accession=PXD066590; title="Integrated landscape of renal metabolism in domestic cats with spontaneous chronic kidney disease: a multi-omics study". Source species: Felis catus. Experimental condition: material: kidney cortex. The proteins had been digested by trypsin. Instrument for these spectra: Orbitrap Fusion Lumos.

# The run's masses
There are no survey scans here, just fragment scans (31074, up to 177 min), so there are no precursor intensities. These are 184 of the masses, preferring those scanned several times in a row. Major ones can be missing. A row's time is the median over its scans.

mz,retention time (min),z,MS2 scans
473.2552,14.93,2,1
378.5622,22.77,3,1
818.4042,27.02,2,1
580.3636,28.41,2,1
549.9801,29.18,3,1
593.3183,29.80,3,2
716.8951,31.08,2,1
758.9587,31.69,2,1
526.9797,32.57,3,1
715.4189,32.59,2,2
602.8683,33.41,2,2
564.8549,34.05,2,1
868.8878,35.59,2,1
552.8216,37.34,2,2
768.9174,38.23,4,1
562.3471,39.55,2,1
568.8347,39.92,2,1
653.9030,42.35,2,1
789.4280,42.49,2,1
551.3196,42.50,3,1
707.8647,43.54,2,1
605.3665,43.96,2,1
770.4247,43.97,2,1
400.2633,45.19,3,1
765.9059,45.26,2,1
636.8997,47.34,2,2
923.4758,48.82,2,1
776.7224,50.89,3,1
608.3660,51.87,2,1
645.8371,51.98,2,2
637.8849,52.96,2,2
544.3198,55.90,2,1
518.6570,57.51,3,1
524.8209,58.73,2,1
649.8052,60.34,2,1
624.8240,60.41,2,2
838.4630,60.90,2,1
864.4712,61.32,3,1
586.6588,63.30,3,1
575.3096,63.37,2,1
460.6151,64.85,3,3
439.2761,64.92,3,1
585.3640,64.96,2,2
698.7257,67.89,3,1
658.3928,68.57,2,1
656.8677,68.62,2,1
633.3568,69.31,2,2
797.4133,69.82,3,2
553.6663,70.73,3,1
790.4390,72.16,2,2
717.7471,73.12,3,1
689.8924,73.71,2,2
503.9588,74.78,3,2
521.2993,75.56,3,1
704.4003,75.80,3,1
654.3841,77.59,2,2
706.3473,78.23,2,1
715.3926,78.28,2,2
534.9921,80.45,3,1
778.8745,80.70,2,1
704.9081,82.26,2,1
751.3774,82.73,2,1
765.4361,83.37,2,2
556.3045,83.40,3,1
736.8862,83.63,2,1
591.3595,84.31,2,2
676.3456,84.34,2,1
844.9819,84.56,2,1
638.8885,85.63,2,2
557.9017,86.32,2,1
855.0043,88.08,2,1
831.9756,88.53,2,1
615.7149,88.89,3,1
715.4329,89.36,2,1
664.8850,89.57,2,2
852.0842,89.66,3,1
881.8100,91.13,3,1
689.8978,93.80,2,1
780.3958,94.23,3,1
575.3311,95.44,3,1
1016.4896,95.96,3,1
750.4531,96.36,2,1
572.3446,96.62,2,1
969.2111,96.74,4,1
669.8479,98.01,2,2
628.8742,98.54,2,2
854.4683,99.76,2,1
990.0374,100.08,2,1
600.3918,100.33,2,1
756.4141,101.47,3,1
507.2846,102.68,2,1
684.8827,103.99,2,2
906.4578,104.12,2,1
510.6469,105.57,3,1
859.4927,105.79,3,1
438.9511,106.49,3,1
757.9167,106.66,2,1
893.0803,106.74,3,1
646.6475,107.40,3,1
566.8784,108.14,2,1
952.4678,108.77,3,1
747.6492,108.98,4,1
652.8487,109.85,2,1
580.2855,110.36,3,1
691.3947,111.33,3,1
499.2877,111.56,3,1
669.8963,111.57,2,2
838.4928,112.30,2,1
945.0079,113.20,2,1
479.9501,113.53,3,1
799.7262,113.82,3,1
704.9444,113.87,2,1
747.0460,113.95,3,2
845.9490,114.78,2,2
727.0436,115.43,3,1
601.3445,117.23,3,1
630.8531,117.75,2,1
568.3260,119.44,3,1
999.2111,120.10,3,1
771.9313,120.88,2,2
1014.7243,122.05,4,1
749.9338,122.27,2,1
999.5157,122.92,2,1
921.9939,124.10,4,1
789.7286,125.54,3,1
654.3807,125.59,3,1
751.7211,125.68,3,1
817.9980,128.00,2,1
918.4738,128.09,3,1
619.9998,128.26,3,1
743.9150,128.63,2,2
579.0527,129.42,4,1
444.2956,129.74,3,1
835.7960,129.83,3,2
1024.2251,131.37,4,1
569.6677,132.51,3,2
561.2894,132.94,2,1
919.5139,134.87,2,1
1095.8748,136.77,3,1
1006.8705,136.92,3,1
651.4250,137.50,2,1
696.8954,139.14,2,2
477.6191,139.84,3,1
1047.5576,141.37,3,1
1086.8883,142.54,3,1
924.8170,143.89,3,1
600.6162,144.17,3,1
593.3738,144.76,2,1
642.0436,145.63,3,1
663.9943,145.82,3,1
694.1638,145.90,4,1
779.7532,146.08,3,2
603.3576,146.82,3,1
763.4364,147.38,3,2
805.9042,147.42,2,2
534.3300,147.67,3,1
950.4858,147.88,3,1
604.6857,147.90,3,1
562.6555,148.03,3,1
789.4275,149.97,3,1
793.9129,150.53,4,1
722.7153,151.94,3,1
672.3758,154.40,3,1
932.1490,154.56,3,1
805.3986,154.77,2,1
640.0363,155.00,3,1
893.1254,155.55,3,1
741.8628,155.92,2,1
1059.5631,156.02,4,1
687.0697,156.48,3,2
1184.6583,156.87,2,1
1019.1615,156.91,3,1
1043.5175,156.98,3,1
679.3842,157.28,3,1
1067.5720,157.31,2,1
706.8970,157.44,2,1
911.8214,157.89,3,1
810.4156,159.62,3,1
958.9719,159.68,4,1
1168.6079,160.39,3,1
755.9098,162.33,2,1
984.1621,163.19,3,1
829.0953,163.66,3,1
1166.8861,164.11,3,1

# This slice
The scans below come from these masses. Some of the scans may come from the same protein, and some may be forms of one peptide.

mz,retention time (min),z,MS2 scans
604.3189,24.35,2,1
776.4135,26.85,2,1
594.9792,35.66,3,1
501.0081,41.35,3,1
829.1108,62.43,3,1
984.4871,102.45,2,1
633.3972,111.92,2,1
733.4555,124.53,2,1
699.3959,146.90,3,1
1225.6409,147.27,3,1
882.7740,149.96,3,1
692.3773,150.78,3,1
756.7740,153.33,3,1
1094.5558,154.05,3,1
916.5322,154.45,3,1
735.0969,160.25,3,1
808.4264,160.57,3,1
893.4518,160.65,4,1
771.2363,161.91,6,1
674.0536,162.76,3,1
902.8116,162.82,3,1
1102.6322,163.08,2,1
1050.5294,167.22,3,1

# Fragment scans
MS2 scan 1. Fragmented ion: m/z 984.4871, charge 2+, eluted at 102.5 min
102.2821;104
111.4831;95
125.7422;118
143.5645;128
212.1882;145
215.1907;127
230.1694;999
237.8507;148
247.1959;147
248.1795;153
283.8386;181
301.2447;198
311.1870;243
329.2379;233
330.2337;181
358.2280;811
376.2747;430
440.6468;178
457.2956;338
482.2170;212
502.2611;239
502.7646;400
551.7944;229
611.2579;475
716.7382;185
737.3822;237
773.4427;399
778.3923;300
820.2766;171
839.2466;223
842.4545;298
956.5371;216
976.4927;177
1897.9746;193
Labelled peaks:
| m/z | ion |
|---|---|
| 482.2170 | y3 |
| 611.2579 | y4 |
| 358.2280 | b1 |
| 457.2956 | b2 |
| 842.4545 | b6 |
| 330.2337 | a1 |
| 230.1694 | tag ion |
Matches: {"(tmt)-QVQGAEISSIDEFC(cam)R": "strong"}

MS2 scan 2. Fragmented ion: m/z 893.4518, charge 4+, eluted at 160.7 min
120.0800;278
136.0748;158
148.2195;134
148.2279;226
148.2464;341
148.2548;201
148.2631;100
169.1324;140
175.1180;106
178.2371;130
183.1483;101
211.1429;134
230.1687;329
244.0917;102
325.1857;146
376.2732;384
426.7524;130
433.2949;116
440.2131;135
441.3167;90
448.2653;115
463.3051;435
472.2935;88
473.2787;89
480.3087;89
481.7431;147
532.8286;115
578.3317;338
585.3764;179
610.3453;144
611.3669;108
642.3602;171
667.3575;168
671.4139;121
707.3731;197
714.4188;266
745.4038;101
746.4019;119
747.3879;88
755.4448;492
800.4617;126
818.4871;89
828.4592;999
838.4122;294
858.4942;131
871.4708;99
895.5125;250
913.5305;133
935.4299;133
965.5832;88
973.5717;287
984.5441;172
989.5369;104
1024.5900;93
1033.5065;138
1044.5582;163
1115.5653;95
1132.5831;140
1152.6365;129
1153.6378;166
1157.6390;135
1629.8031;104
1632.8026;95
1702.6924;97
Labelled peaks:
| m/z | ion |
|---|---|
| 376.2732 | y1 |
| 463.3051 | y2 |
| 578.3317 | y3 |
| 707.3731 | y4 |
| 838.4122 | y5 |
| 472.2935 | b2 |
| 585.3764 | b3 |
| 714.4188 | b4 |
| 828.4592 | b5 |
| 1024.5900 | b7 |
| 1152.6365 | b8 |
| 800.4617 | a5 |
| 325.1857 | internal PVQ |
| 440.2131 | internal ENPV |
| 120.0800 | Imm-F |
| 136.0748 | Imm-Y |
| 230.1687 | tag ion |
| 1153.6378 | b8 iso1 |
Matches: {"(tmt)-ELLENPVQPINDLSYFGC(cam)LDSVMEN(deam)SK(tmt)": "strong"}

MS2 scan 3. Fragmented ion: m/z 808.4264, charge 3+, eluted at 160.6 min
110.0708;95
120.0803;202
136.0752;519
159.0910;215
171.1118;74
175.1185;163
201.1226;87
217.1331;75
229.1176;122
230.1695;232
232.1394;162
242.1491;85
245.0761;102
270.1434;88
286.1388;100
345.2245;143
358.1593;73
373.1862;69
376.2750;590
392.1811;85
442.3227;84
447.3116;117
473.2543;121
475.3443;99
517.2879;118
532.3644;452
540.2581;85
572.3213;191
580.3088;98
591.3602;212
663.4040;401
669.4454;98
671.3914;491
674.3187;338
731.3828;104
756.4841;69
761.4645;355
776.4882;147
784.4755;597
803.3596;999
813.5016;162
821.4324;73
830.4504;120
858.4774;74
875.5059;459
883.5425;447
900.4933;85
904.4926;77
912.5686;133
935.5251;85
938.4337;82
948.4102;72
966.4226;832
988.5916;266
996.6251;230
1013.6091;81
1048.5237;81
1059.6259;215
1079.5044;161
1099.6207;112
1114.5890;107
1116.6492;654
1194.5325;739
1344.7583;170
Labelled peaks:
| m/z | ion |
|---|---|
| 175.1185 | y1 |
| 232.1394 | y2 |
| 345.2245 | y3 |
| 591.3602 | y5 |
| 761.4645 | y7 |
| 875.5059 | y8 |
| 988.5916 | y9 |
| 1059.6259 | y10 |
| 1116.6492 | y11 |
| 1344.7583 | y13 |
| 674.3187 | b4 |
| 803.3596 | b5 |
| 966.4226 | b6 |
| 1079.5044 | b7 |
| 1194.5325 | b8 |
| 858.4774 | y8-NH3 |
| 1099.6207 | y11-NH3 |
| 948.4102 | b6-H2O |
| 938.4337 | a6 |
| 171.1118 | internal IG |
| 201.1226 | internal ID-CO |
| 229.1176 | internal ID |
| 242.1491 | internal IGA |
| 245.0761 | internal DE |
| 286.1388 | internal DIG |
| 392.1811 | internal YID |
| 120.0803 | Imm-F |
| 136.0752 | Imm-Y |
| 230.1695 | tag ion |
Matches: {"(tmt)-EEADEYIDIGALNGIFVLGR": "very strong"}

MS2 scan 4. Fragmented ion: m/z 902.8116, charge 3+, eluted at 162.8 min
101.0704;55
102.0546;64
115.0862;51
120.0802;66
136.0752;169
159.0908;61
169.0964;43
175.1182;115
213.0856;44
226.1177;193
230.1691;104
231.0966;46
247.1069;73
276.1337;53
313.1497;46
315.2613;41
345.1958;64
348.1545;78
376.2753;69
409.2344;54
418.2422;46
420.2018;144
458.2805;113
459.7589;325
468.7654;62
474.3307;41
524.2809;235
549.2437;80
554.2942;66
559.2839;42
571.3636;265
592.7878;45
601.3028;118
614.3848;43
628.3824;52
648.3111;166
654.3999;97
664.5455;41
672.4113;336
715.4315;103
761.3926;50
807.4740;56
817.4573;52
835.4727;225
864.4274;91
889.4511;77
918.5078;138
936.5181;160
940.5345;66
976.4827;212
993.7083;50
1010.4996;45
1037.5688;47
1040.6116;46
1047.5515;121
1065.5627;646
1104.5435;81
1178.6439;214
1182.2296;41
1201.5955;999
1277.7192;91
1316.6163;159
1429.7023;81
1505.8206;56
Labelled peaks:
| m/z | ion |
|---|---|
| 175.1182 | y1 |
| 420.2018 | y3 |
| 549.2437 | y4 |
| 648.3111 | y5 |
| 761.3926 | y6 |
| 889.4511 | y7 |
| 976.4827 | y8 |
| 1104.5435 | y9 |
| 1201.5955 | y10 |
| 601.3028 | y10^2 |
| 1316.6163 | y11 |
| 1429.7023 | y12 |
| 345.1958 | b1 |
| 458.2805 | b2 |
| 571.3636 | b3 |
| 672.4113 | b4 |
| 835.4727 | b5 |
| 936.5181 | b6 |
| 1065.5627 | b7 |
| 1178.6439 | b8 |
| 1277.7192 | b9 |
| 1505.8206 | b11 |
| 592.7878 | y10-NH3^2 |
| 654.3999 | b4-H2O |
| 817.4573 | b5-H2O |
| 918.5078 | b6-H2O |
| 1047.5515 | b7-H2O |
| 807.4740 | a5 |
| 1037.5688 | a7 |
| 213.0856 | internal DP |
| 226.1177 | internal PQ |
| 231.0966 | internal TE |
| 313.1497 | internal PQS |
| 554.2942 | internal PQSQL |
| 101.0704 | Imm-Q |
| 102.0546 | Imm-E |
| 136.0752 | Imm-Y |
| 230.1691 | tag ion |
Matches: {"(tmt)-DILTYTELVLDPQSQLVEMNR": "very strong"}

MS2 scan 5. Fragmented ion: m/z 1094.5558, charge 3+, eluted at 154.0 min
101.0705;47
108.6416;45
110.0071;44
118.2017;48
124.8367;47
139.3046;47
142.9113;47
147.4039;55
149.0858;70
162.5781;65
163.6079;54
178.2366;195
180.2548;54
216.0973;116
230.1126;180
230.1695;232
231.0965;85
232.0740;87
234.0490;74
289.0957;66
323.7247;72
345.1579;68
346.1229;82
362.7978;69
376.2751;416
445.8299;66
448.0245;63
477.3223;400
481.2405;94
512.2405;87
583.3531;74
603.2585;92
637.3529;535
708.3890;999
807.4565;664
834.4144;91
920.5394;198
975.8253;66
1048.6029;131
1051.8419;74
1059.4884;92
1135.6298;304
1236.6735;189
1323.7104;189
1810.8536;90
Labelled peaks:
| m/z | ion |
|---|---|
| 376.2751 | y1 |
| 477.3223 | y2 |
| 637.3529 | y3 |
| 708.3890 | y4 |
| 807.4565 | y5 |
| 920.5394 | y6 |
| 1048.6029 | y7 |
| 1135.6298 | y8 |
| 1236.6735 | y9 |
| 1323.7104 | y10 |
| 231.0965 | b2 |
| 346.1229 | b3 |
| 603.2585 | b6 |
| 1059.4884 | b10 |
| 216.0973 | internal SQ |
| 230.1126 | internal QT |
| 232.0740 | internal C(cam)A |
| 289.0957 | internal QC(cam) |
| 345.1579 | internal C(cam)AL |
| 101.0705 | Imm-Q |
| 230.1695 | tag ion |
Matches: {"TEDSGLQTQVIAAATQC(cam)ALSTSQLVAC(cam)TK(tmt)": "very strong"}

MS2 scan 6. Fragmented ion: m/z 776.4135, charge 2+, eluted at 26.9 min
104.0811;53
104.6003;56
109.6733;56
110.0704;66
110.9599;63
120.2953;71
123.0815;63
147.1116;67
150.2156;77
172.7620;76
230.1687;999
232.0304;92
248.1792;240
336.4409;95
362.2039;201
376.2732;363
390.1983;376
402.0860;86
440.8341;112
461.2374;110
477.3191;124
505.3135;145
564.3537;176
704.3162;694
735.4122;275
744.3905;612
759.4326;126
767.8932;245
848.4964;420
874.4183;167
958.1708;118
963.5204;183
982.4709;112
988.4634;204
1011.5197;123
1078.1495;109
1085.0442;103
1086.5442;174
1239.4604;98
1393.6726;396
Labelled peaks:
| m/z | ion |
|---|---|
| 376.2732 | y1 |
| 477.3191 | y2 |
| 564.3537 | y3 |
| 735.4122 | y5 |
| 848.4964 | y6 |
| 963.5204 | y7 |
| 390.1983 | b1 |
| 461.2374 | b2 |
| 704.3162 | b4 |
| 874.4183 | b6 |
| 988.4634 | b7 |
| 362.2039 | a1 |
| 767.8932 | prec-NH3^2 |
| 230.1687 | tag ion |
Matches: {"(tmt)-C(cam)AQDLGNSTK(tmt)": "very strong"}

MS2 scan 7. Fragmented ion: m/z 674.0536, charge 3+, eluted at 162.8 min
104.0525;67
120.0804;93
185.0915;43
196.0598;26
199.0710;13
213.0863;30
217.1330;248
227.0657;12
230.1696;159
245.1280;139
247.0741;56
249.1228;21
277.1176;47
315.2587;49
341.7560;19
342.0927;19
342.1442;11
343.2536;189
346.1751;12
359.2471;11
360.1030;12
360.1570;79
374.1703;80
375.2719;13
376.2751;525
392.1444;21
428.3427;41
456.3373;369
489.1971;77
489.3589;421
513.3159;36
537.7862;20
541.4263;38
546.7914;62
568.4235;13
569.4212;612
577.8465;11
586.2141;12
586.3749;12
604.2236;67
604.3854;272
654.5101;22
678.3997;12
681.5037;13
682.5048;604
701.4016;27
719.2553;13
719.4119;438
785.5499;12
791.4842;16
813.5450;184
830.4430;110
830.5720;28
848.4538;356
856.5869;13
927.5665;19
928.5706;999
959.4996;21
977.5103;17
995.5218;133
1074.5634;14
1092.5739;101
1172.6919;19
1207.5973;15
Labelled peaks:
| m/z | ion |
|---|---|
| 376.2751 | y1 |
| 489.3589 | y2 |
| 604.3854 | y3 |
| 719.4119 | y4 |
| 848.4538 | y5 |
| 995.5218 | y6 |
| 1092.5739 | y7 |
| 546.7914 | y7^2 |
| 1207.5973 | y8 |
| 343.2536 | b1 |
| 456.3373 | b2 |
| 569.4212 | b3 |
| 682.5048 | b4 |
| 813.5450 | b5 |
| 928.5706 | b6 |
| 1172.6919 | b8 |
| 359.2471 | y1-NH3 |
| 586.3749 | y3-H2O |
| 701.4016 | y4-H2O |
| 830.4430 | y5-H2O |
| 977.5103 | y6-H2O |
| 1074.5634 | y7-H2O |
| 537.7862 | y7-H2O^2 |
| 315.2587 | a1 |
| 428.3427 | a2 |
| 541.4263 | a3 |
| 654.5101 | a4 |
| 785.5499 | a5 |
| 185.0915 | internal DP-CO |
| 213.0863 | internal DP |
| 217.1330 | internal PF-CO |
| 245.1280 | internal PF |
| 247.0741 | internal MD |
| 249.1228 | internal FE-CO |
| 277.1176 | internal FE |
| 342.0927 | internal EDD-H2O |
| 360.1030 | internal EDD |
| 360.1570 | internal LMD |
| 374.1703 | internal PFE |
| 392.1444 | internal FED |
| 489.1971 | internal DPFE |
| 604.2236 | internal PFEDD |
| 104.0525 | Imm-M |
| 120.0804 | Imm-F |
| 230.1696 | tag ion |
Matches: {"(tmt)-LIILMDPFEDDLK(tmt)": "very strong"}

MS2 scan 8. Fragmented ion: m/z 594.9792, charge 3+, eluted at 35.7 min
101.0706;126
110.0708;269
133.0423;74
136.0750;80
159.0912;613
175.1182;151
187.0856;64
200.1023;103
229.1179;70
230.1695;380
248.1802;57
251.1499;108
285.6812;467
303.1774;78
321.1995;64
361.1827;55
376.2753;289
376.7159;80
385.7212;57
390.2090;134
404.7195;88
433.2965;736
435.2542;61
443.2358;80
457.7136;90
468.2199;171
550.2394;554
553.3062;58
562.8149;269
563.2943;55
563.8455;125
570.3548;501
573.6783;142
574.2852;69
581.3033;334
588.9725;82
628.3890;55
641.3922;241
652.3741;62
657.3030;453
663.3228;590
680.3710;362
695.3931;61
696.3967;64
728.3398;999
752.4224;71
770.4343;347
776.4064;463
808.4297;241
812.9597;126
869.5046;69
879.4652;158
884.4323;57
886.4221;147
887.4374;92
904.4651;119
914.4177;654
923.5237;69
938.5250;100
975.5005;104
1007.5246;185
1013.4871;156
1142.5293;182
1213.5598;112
Labelled peaks: nothing assigned
Matches: unidentified

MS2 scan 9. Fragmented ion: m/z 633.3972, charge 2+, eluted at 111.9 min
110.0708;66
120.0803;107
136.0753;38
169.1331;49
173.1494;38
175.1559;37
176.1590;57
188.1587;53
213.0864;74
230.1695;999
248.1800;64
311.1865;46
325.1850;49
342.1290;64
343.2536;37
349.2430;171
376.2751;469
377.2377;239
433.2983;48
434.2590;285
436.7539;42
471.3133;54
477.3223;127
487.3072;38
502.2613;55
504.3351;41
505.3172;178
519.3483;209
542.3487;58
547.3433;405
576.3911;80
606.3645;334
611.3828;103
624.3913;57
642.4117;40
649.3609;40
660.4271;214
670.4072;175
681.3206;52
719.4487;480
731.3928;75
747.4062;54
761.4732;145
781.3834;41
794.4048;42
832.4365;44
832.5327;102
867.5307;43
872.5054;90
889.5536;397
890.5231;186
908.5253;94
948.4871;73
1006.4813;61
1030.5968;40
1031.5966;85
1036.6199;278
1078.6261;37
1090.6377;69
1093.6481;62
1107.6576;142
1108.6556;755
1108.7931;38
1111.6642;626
Labelled peaks:
| m/z | ion |
|---|---|
| 376.2751 | y1 |
| 505.3172 | y2 |
| 606.3645 | y3 |
| 719.4487 | y4 |
| 832.5327 | y5 |
| 889.5536 | y6 |
| 377.2377 | b1 |
| 434.2590 | b2 |
| 547.3433 | b3 |
| 660.4271 | b4 |
| 761.4732 | b5 |
| 890.5231 | b6 |
| 487.3072 | y2-H2O |
| 642.4117 | b4-H2O |
| 872.5054 | b6-H2O |
| 349.2430 | a1 |
| 519.3483 | a3 |
| 624.3913 | prec-H2O^2 |
| 120.0803 | Imm-F |
| 230.1695 | tag ion |
Matches: {"(tmt)-FGILTEK(tmt)": "very strong"}

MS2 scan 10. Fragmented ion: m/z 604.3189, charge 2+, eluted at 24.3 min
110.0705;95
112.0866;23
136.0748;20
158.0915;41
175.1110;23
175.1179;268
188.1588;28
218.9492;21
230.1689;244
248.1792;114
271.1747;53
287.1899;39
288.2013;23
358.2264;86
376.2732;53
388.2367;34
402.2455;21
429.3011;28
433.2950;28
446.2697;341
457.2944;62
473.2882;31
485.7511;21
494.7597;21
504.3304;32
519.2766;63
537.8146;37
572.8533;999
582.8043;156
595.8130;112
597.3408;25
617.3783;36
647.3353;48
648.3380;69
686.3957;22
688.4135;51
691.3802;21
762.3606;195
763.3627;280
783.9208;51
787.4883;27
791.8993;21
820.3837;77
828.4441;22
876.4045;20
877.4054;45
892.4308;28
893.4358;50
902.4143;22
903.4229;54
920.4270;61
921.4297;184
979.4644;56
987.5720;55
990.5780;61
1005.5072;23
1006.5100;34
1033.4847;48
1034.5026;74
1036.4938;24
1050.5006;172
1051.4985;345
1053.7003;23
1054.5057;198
Labelled peaks:
| m/z | ion |
|---|---|
| 175.1179 | y1 |
| 288.2013 | y2 |
| 446.2697 | y4 |
| 287.1899 | b1 |
| 388.2367 | b2 |
| 519.2766 | b3 |
| 647.3353 | b4 |
| 762.3606 | b5 |
| 920.4270 | b7 |
| 158.0915 | y1-NH3 |
| 271.1747 | y2-NH3 |
| 903.4229 | y8-H2O |
| 902.4143 | b7-H2O |
| 892.4308 | a7 |
| 112.0866 | Imm-R-NH3 |
| 230.1689 | tag ion |
Matches: {"(tmt)-GTMQDGTIR": "very strong"}

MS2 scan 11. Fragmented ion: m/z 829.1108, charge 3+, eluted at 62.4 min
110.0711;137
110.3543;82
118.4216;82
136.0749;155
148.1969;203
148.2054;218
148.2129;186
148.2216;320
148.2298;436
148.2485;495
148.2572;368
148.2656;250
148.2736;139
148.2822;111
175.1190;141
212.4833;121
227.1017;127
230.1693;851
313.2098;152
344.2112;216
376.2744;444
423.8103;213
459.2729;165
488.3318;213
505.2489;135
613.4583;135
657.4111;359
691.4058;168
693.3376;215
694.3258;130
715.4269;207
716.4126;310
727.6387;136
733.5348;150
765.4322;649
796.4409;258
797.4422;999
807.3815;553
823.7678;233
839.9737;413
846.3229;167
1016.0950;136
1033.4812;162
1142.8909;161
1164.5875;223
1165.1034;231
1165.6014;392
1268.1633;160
Labelled peaks:
| m/z | ion |
|---|---|
| 376.2744 | y1 |
| 733.5348 | y2 |
| 423.8103 | y3^2 |
| 488.3318 | y4^2 |
| 691.4058 | y7^2 |
| 839.9737 | y10^2 |
| 344.2112 | b1 |
| 693.3376 | b4 |
| 807.3815 | b5 |
| 1033.4812 | b7 |
| 136.0749 | Imm-Y |
| 230.1693 | tag ion |
Matches: {"(tmt)-NYGENPEAYNEELK(tmt)K(tmt)": "very strong"}

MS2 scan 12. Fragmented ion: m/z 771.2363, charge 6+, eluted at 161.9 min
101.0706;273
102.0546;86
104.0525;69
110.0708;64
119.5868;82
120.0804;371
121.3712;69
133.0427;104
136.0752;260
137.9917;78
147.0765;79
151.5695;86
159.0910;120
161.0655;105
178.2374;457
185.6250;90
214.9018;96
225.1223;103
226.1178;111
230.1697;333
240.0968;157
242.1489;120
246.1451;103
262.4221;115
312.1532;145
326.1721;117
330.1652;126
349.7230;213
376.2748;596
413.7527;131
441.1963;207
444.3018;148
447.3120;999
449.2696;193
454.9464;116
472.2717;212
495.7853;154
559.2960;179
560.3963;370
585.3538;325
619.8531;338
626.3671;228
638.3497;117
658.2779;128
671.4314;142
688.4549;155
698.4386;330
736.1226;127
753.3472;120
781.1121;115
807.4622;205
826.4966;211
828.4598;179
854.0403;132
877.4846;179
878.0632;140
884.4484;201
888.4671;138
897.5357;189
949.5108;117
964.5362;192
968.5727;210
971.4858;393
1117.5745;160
Labelled peaks:
| m/z | ion |
|---|---|
| 376.2748 | y1 |
| 447.3120 | y2 |
| 560.3963 | y3 |
| 688.4549 | y4 |
| 828.4598 | y12^2 |
| 472.2717 | b2 |
| 585.3538 | b3 |
| 698.4386 | b4 |
| 826.4966 | b5 |
| 897.5357 | b6 |
| 968.5727 | b7 |
| 671.4314 | y4-NH3 |
| 101.0706 | Imm-Q |
| 102.0546 | Imm-E |
| 104.0525 | Imm-M |
| 110.0708 | Imm-H |
| 120.0804 | Imm-F |
| 230.1697 | tag ion |
Matches: {"(tmt)-QNLLQAAGNVGQASGELLQQIGESDTDPHFQDVLMQLAK(tmt)": "strong"}

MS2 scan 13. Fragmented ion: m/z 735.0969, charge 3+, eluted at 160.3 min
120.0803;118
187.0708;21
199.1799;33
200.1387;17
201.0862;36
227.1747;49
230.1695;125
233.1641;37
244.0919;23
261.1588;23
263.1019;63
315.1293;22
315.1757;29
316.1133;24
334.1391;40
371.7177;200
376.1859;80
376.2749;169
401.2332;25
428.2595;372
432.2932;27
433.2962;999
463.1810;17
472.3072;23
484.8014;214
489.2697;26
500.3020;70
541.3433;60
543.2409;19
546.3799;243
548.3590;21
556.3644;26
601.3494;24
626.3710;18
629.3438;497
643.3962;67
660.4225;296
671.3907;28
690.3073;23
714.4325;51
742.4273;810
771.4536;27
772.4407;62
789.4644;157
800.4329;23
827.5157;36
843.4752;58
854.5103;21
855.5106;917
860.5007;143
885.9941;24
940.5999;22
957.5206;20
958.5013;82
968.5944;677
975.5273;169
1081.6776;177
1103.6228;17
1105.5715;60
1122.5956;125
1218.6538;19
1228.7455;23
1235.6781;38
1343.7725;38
Labelled peaks:
| m/z | ion |
|---|---|
| 376.2749 | y1 |
| 433.2962 | y2 |
| 546.3799 | y3 |
| 660.4225 | y4 |
| 789.4644 | y5 |
| 860.5007 | y6 |
| 975.5273 | y7 |
| 1122.5956 | y8 |
| 1235.6781 | y9 |
| 401.2332 | b2 |
| 500.3020 | b3 |
| 629.3438 | b4 |
| 742.4273 | b5 |
| 855.5106 | b6 |
| 968.5944 | b7 |
| 1081.6776 | b8 |
| 1228.7455 | b9 |
| 1343.7725 | b10 |
| 643.3962 | y4-NH3 |
| 771.4536 | y5-H2O |
| 772.4407 | y5-NH3 |
| 843.4752 | y6-NH3 |
| 957.5206 | y7-H2O |
| 958.5013 | y7-NH3 |
| 1105.5715 | y8-NH3 |
| 1218.6538 | y9-NH3 |
| 472.3072 | a3 |
| 601.3494 | a4 |
| 714.4325 | a5 |
| 827.5157 | a6 |
| 940.5999 | a7 |
| 187.0708 | internal DA |
| 199.1799 | internal IL-CO |
| 201.0862 | internal AE |
| 227.1747 | internal IL |
| 233.1641 | internal LF-CO |
| 244.0919 | internal EN |
| 261.1588 | internal LF |
| 263.1019 | internal FD |
| 315.1293 | internal AEN |
| 316.1133 | internal DAE |
| 334.1391 | internal FDA |
| 376.1859 | internal LFD |
| 463.1810 | internal FDAE |
| 489.2697 | internal LLFD |
| 120.0803 | Imm-F |
| 230.1695 | tag ion |
Matches: {"(tmt)-NGVEILLLFDAENLGK(tmt)": "very strong"}

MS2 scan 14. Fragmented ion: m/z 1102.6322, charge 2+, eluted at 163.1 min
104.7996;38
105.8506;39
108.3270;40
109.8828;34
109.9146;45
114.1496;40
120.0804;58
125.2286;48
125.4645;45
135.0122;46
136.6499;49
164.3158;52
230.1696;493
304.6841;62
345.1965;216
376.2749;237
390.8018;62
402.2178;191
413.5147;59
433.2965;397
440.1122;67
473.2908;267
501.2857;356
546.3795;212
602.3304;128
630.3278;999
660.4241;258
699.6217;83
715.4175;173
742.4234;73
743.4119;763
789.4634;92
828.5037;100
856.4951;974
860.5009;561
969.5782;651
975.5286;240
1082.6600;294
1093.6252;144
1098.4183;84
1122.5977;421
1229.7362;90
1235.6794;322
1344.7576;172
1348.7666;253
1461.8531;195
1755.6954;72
Against scan 13, this peptide measures about 0.98 Da heavier. Recurring here: scan 13's y2, y3, y4, y5, y6, y7, y8 and y9. Shifted by that mass: that scan's b2 to 402.2178, b3 to 501.2857, b4 to 630.3278, b5 to 743.4119, b6 to 856.4951.
Labelled peaks:
| m/z | ion |
|---|---|
| 376.2749 | y1 |
| 433.2965 | y2 |
| 546.3795 | y3 |
| 660.4241 | y4 |
| 789.4634 | y5 |
| 860.5009 | y6 |
| 975.5286 | y7 |
| 1122.5977 | y8 |
| 1235.6794 | y9 |
| 1348.7666 | y10 |
| 1461.8531 | y11 |
| 345.1965 | b1 |
| 402.2178 | b2 |
| 501.2857 | b3 |
| 630.3278 | b4 |
| 743.4119 | b5 |
| 856.4951 | b6 |
| 969.5782 | b7 |
| 1082.6600 | b8 |
| 1229.7362 | b9 |
| 1344.7576 | b10 |
| 473.2908 | a3 |
| 602.3304 | a4 |
| 715.4175 | a5 |
| 828.5037 | a6 |
| 1093.6252 | prec-H2O^2 |
| 120.0804 | Imm-F |
| 230.1696 | tag ion |
Matches: {"(tmt)-N(deam)GVEILLLFDAENLGK(tmt)": "very strong"}

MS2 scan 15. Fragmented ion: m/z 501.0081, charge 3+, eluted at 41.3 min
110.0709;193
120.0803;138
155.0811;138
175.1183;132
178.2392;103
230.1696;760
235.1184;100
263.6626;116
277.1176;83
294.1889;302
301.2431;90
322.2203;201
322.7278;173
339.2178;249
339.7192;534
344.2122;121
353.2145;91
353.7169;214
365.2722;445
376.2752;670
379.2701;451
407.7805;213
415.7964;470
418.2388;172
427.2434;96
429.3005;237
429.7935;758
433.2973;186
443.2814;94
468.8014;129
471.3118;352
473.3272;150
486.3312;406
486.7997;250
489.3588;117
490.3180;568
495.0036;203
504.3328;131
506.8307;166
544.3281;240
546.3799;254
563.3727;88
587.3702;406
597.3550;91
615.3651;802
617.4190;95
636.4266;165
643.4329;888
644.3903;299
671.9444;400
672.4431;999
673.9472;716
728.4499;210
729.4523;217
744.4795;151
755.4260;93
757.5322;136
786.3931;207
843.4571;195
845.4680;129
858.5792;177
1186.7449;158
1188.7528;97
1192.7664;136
Labelled peaks:
| m/z | ion |
|---|---|
| 376.2752 | y1 |
| 489.3588 | y2 |
| 546.3799 | y3 |
| 643.4329 | y4 |
| 322.2203 | y4^2 |
| 744.4795 | y5 |
| 322.7278 | b2^2 |
| 757.5322 | b3 |
| 379.2701 | b3^2 |
| 858.5792 | b4 |
| 429.7935 | b4^2 |
| 506.8307 | b6^2 |
| 563.3727 | b7^2 |
| 495.0036 | prec-H2O^3 |
| 230.1696 | tag ion |
Matches: {"(tmt)-K(tmt)GLTPGLK(tmt)": "very strong"}
Apparently also in the isolation window: (tmt)-NVTAIQGPGGK(tmt) (3+), giving y2 433.2973, b2 443.2814, y3 490.3180, b3 544.3281, y4 587.3702, b4 615.3651, y5 644.3903, b5 728.4499

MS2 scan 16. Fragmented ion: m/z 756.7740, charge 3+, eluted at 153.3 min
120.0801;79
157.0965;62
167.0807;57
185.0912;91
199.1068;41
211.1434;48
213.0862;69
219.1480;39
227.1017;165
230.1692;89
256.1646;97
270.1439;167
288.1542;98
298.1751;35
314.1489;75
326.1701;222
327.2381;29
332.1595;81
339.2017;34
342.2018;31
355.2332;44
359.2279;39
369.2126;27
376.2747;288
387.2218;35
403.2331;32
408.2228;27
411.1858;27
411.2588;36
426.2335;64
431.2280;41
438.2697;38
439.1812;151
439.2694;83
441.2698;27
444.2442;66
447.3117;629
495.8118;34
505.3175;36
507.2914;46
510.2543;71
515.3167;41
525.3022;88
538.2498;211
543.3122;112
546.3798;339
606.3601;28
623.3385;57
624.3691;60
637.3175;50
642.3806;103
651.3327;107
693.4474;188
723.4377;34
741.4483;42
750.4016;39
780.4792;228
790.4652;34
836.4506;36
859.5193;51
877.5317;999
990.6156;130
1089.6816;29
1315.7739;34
Labelled peaks:
| m/z | ion |
|---|---|
| 376.2747 | y1 |
| 447.3117 | y2 |
| 546.3798 | y3 |
| 693.4474 | y4 |
| 780.4792 | y5 |
| 877.5317 | y6 |
| 439.2694 | y6^2 |
| 990.6156 | y7 |
| 495.8118 | y7^2 |
| 1089.6816 | y8 |
| 1315.7739 | y10 |
| 288.1542 | b3 |
| 387.2218 | b4 |
| 444.2442 | b5 |
| 543.3122 | b6 |
| 642.3806 | b7 |
| 741.4483 | b8 |
| 859.5193 | y6-H2O |
| 270.1439 | b3-H2O |
| 369.2126 | b4-H2O |
| 426.2335 | b5-H2O |
| 525.3022 | b6-H2O |
| 624.3691 | b7-H2O |
| 723.4377 | b8-H2O |
| 359.2279 | a4 |
| 515.3167 | a6 |
| 157.0965 | internal VG |
| 167.0807 | internal PS-H2O |
| 185.0912 | internal PS |
| 199.1068 | internal PE-CO |
| 211.1434 | internal LP |
| 213.0862 | internal PD |
| 227.1017 | internal PE |
| 256.1646 | internal VGV |
| 298.1751 | internal LPS |
| 314.1489 | internal PSF-H2O |
| 326.1701 | internal PEV |
| 332.1595 | internal PSF |
| 342.2018 | internal EVL |
| 355.2332 | internal VGVV |
| 431.2280 | internal PSFV |
| 439.1812 | internal PDPE |
| 538.2498 | internal PDPEV |
| 623.3385 | internal PEVLPS |
| 651.3327 | internal PDPEVL |
| 120.0801 | Imm-F |
| 230.1692 | tag ion |
Matches: {"SSLVGVVVPDPEVLPSFVAK(tmt)": "very strong"}

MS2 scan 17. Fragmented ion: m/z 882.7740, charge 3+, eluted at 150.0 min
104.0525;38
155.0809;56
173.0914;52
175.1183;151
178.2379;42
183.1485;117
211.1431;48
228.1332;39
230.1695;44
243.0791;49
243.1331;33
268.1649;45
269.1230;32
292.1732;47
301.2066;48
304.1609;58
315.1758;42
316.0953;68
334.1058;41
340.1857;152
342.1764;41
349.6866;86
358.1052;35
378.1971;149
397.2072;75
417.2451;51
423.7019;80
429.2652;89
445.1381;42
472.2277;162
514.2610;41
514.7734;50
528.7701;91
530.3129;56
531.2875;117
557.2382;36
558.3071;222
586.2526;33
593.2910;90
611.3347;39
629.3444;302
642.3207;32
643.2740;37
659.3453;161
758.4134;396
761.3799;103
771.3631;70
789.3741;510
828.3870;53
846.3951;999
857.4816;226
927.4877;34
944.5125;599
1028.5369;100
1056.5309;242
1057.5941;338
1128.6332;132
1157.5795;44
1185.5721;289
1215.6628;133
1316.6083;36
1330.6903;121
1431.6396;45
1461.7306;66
Labelled peaks:
| m/z | ion |
|---|---|
| 175.1183 | y1 |
| 304.1609 | y2 |
| 417.2451 | y3 |
| 531.2875 | y4 |
| 659.3453 | y5 |
| 758.4134 | y6 |
| 857.4816 | y7 |
| 944.5125 | y8 |
| 1057.5941 | y9 |
| 1128.6332 | y10 |
| 1215.6628 | y11 |
| 1330.6903 | y12 |
| 1461.7306 | y13 |
| 301.2066 | b1 |
| 429.2652 | b2 |
| 558.3071 | b3 |
| 629.3444 | b4 |
| 789.3741 | b5 |
| 846.3951 | b6 |
| 1056.5309 | b8 |
| 1185.5721 | b9 |
| 1316.6083 | b10 |
| 1431.6396 | b11 |
| 514.2610 | y4-NH3 |
| 642.3207 | y5-NH3 |
| 927.4877 | y8-NH3 |
| 611.3347 | b4-H2O |
| 771.3631 | b5-H2O |
| 828.3870 | b6-H2O |
| 530.3129 | a3 |
| 761.3799 | a5 |
| 1028.5369 | a8 |
| 1157.5795 | a9 |
| 155.0809 | internal GP |
| 183.1485 | internal PL-CO |
| 211.1431 | internal PL |
| 228.1332 | internal VQ |
| 243.1331 | internal LE |
| 268.1649 | internal GPL |
| 316.0953 | internal MDS-H2O |
| 334.1058 | internal MDS |
| 340.1857 | internal PLE |
| 342.1764 | internal VQN |
| 397.2072 | internal GPLE |
| 586.2526 | internal PLEMD |
| 104.0525 | Imm-M |
| 230.1695 | tag ion |
Matches: {"(tmt)-AQEAC(cam)GPLEMDSALSVVQNLER": "very strong"}

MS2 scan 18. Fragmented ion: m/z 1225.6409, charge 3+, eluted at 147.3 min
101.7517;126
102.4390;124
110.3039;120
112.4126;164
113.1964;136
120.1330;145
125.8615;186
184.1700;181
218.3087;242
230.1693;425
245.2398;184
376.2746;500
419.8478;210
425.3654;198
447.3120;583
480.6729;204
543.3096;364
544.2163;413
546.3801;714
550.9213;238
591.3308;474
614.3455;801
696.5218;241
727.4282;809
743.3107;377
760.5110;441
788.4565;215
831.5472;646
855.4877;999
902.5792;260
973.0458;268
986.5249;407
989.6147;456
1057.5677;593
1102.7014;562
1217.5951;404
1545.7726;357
Labelled peaks:
| m/z | ion |
|---|---|
| 376.2746 | y1 |
| 447.3120 | y2 |
| 546.3801 | y3 |
| 760.5110 | y5 |
| 831.5472 | y6 |
| 902.5792 | y7 |
| 989.6147 | y8 |
| 1102.7014 | y9 |
| 543.3096 | b3 |
| 614.3455 | b4 |
| 727.4282 | b5 |
| 855.4877 | b6 |
| 986.5249 | b7 |
| 1057.5677 | b8 |
| 1217.5951 | b9 |
| 1545.7726 | b12 |
| 544.2163 | internal PGC(cam)TQ |
| 230.1693 | tag ion |
Matches: {"(tmt)-ANQAIQMAC(cam)QSLGEPGC(cam)TQAQVLSAATIVAK(tmt)": "very strong"}

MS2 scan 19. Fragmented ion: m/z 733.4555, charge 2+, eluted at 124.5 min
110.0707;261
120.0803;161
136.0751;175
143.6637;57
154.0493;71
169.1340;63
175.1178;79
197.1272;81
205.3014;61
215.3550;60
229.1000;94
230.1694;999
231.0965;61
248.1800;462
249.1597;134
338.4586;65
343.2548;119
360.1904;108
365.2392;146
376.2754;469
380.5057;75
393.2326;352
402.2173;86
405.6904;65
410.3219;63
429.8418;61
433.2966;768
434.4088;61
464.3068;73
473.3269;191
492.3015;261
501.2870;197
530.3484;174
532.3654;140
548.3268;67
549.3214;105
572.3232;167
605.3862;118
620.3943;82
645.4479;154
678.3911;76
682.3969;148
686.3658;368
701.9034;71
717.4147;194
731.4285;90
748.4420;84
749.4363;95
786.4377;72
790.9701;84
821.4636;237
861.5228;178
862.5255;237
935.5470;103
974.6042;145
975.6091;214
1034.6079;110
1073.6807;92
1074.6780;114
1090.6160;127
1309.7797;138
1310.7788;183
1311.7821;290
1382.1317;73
Labelled peaks:
| m/z | ion |
|---|---|
| 376.2754 | y1 |
| 433.2966 | y2 |
| 532.3654 | y3 |
| 645.4479 | y4 |
| 861.5228 | y6 |
| 974.6042 | y7 |
| 1073.6807 | y8 |
| 393.2326 | b1 |
| 492.3015 | b2 |
| 605.3862 | b3 |
| 821.4636 | b5 |
| 365.2392 | a1 |
| 464.3068 | a2 |
| 136.0751 | Imm-Y |
| 230.1694 | tag ion |
| 1074.6780 | y8 iso1 |
Matches: {"(tmt)-YVITDIVGK(tmt)": "very strong"}

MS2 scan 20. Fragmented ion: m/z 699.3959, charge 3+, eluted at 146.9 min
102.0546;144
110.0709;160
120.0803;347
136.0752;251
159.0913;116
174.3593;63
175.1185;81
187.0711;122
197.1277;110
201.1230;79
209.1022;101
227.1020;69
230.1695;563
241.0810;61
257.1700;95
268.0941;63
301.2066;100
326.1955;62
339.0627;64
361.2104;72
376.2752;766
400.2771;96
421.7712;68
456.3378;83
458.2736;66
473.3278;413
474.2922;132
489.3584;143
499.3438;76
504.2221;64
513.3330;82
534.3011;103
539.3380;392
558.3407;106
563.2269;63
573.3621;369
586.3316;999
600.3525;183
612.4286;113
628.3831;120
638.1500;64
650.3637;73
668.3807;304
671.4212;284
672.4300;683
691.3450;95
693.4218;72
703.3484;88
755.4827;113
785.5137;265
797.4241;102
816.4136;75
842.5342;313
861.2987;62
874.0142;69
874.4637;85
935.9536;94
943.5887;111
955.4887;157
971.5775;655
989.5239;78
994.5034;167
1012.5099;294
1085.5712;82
Labelled peaks:
| m/z | ion |
|---|---|
| 376.2752 | y1 |
| 539.3380 | y2 |
| 668.3807 | y3 |
| 797.4241 | y4 |
| 955.4887 | y6 |
| 1012.5099 | y7 |
| 361.2104 | b1 |
| 474.2922 | b2 |
| 573.3621 | b3 |
| 672.4300 | b4 |
| 785.5137 | b5 |
| 842.5342 | b6 |
| 971.5775 | b7 |
| 650.3637 | y3-H2O |
| 994.5034 | y7-H2O |
| 943.5887 | a7 |
| 187.0711 | internal GE |
| 102.0546 | Imm-E |
| 136.0752 | Imm-Y |
| 230.1695 | tag ion |
Matches: {"(tmt)-MIVVLGEIGGTEEYK(tmt)": "very strong"}

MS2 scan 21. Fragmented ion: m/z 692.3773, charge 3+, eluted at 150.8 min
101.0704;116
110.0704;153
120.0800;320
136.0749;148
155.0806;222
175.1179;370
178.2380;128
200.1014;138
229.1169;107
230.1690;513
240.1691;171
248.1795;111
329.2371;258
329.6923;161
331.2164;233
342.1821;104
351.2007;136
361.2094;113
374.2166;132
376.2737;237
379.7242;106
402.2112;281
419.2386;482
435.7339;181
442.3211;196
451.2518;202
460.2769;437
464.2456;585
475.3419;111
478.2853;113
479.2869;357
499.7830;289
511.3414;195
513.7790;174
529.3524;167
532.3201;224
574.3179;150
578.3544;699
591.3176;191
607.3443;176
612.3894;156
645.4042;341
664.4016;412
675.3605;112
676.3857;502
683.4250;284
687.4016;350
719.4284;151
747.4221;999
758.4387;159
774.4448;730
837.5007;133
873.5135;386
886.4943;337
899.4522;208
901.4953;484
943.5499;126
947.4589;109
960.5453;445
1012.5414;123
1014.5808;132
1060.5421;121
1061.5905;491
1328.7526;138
Labelled peaks:
| m/z | ion |
|---|---|
| 175.1179 | y1 |
| 361.2094 | b1 |
| 460.2769 | b2 |
| 574.3179 | b4 |
| 687.4016 | b5 |
| 758.4387 | b6 |
| 886.4943 | b7 |
| 899.4522 | y8-CH4SO |
| 1012.5414 | y9-CH4SO |
| 101.0704 | Imm-Q |
| 230.1690 | tag ion |
Matches: {"(tmt)-MVGGIAQIIAAQEEM(ox)LR": "strong"}

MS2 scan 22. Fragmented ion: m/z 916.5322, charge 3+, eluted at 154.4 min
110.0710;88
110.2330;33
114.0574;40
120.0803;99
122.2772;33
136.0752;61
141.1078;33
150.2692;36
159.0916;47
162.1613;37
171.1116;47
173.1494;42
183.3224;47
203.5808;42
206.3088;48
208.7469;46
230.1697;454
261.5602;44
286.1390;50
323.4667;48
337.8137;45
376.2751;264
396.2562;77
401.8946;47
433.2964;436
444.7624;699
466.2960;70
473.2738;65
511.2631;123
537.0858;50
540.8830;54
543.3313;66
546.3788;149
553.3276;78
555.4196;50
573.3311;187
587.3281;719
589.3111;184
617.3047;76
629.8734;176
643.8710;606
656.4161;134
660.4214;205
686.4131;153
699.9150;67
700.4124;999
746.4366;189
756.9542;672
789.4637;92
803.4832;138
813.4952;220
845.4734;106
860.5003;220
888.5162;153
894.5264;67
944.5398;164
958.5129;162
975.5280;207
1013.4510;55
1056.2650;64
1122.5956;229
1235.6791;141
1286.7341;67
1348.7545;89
Relative to scan 14, this peptide measures about 543.32 Da heavier. Recurring here: scan 14's y3, y4, y5, y6, y7, y8, y9 and y10. Moved by the same mass: scan 14's b1 to 888.5162 (b4 here), b5 to 1286.7341 (b8 here).
Labelled peaks:
| m/z | ion |
|---|---|
| 376.2751 | y1 |
| 433.2964 | y2 |
| 546.3788 | y3 |
| 660.4214 | y4 |
| 789.4637 | y5 |
| 860.5003 | y6 |
| 975.5280 | y7 |
| 1122.5956 | y8 |
| 1235.6791 | y9 |
| 1348.7545 | y10 |
| 888.5162 | b4 |
| 444.7624 | b4^2 |
| 473.2738 | b5^2 |
| 587.3281 | b7^2 |
| 1286.7341 | b8 |
| 643.8710 | b8^2 |
| 700.4124 | b9^2 |
| 756.9542 | b10^2 |
| 813.4952 | b11^2 |
| 944.5398 | b13^2 |
| 171.1116 | internal LG |
| 286.1390 | internal GVE |
| 120.0803 | Imm-F |
| 230.1697 | tag ion |
Matches: {"(tmt)-GEK(tmt)N(deam)GVEILLLFDAENLGK(tmt)": "very strong"}

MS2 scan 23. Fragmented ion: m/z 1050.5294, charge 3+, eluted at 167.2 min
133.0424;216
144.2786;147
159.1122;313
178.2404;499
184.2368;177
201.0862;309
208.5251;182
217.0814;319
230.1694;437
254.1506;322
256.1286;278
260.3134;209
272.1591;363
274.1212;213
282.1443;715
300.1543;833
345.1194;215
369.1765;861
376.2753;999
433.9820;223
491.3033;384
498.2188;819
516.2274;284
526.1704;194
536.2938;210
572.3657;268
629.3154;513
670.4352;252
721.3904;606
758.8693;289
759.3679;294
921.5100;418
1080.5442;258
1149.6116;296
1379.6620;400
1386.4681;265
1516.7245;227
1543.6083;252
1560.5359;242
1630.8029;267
Labelled peaks:
| m/z | ion |
|---|---|
| 376.2753 | y1 |
| 491.3033 | y2 |
| 721.3904 | y4 |
| 921.5100 | y6 |
| 1149.6116 | y8 |
| 1379.6620 | y10 |
| 1516.7245 | y11 |
| 758.8693 | y11^2 |
| 201.0862 | b2 |
| 300.1543 | b3 |
| 516.2274 | b5 |
| 629.3154 | b6 |
| 1080.5442 | y17-NH3^2 |
| 282.1443 | b3-H2O |
| 369.1765 | b4-H2O |
| 498.2188 | b5-H2O |
| 272.1591 | a3 |
| 217.0814 | internal SE |
| 274.1212 | internal C(cam)I |
| 133.0424 | Imm-C(cam) |
| 230.1694 | tag ion |
| 759.3679 | y11^2 iso1 |
Matches: {"(ac)-ASVSELAC(cam)IYSALILHDDEVTVTEDK(tmt)": "strong"}

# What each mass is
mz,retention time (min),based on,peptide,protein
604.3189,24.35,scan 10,(tmt)-GTMQDGTIR,ADH1C
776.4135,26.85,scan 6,(tmt)-C(cam)AQDLGNSTK(tmt),TLN1
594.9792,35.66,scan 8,unknown,-
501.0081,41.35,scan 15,(tmt)-K(tmt)GLTPGLK(tmt),ACSL5
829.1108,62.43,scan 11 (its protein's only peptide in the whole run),(tmt)-NYGENPEAYNEELK(tmt)K(tmt),PTPN23 (rests on one peptide)
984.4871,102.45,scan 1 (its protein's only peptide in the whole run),(tmt)-QVQGAEISSIDEFC(cam)R,TCP11L2 (rests on one peptide)
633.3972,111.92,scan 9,(tmt)-FGILTEK(tmt),ETFDH
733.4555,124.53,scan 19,(tmt)-YVITDIVGK(tmt),ACACB
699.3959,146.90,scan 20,(tmt)-MIVVLGEIGGTEEYK(tmt),ACLY
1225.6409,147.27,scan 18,(tmt)-ANQAIQMAC(cam)QSLGEPGC(cam)TQAQVLSAATIVAK(tmt),TLN1
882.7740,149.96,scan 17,(tmt)-AQEAC(cam)GPLEMDSALSVVQNLER,TLN1
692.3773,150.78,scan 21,(tmt)-MVGGIAQIIAAQEEM(ox)LR,TLN1
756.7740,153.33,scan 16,SSLVGVVVPDPEVLPSFVAK(tmt),ACSL5
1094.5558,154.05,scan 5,TEDSGLQTQVIAAATQC(cam)ALSTSQLVAC(cam)TK(tmt),TLN1
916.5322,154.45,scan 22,(tmt)-GEK(tmt)N(deam)GVEILLLFDAENLGK(tmt),ACSL5
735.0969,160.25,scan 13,(tmt)-NGVEILLLFDAENLGK(tmt),ACSL5
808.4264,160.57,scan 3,(tmt)-EEADEYIDIGALNGIFVLGR,ACLY
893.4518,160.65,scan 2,(tmt)-ELLENPVQPINDLSYFGC(cam)LDSVMEN(deam)SK(tmt),TLN1
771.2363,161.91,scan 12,(tmt)-QNLLQAAGNVGQASGELLQQIGESDTDPHFQDVLMQLAK(tmt),TLN1
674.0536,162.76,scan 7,(tmt)-LIILMDPFEDDLK(tmt),ACSL5
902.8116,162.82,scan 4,(tmt)-DILTYTELVLDPQSQLVEMNR,ACACB
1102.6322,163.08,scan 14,(tmt)-N(deam)GVEILLLFDAENLGK(tmt),ACSL5
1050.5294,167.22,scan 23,(ac)-ASVSELAC(cam)IYSALILHDDEVTVTEDK(tmt),Large ribosomal subunit protein P1 (A0ABI7XUW7)

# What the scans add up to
- Scans 2, 5, 6, 12, 17, 18 and 21: 7 peptides of Talin 1 (TLN1, A0ABI7X3T2). These scans cover residues 635-673, 693-721, 1041-1062, 1087-1096, 1375-1401, 1470-1500 and 2494-2510 of its 2541 residues.
- Scans 3 and 20: 2 peptides of ATP-citrate synthase (ACLY, A0ABI8A244). These scans cover residues 726-740 and 1060-1079 of its 1115 residues.
- Scans 4 and 19: 2 peptides of acetyl-CoA carboxylase (ACACB, A0ABI8AE72). These scans cover residues 1739-1759 and 1889-1897 of its 2456 residues.
- Scans 7, 13, 14, 15, 16 and 22: 5 peptides of Long-chain-fatty-acid--CoA ligase (ACSL5, A0ABI7W132). These scans cover residues 253-273, 276-294 and 633-652 of its 736 residues.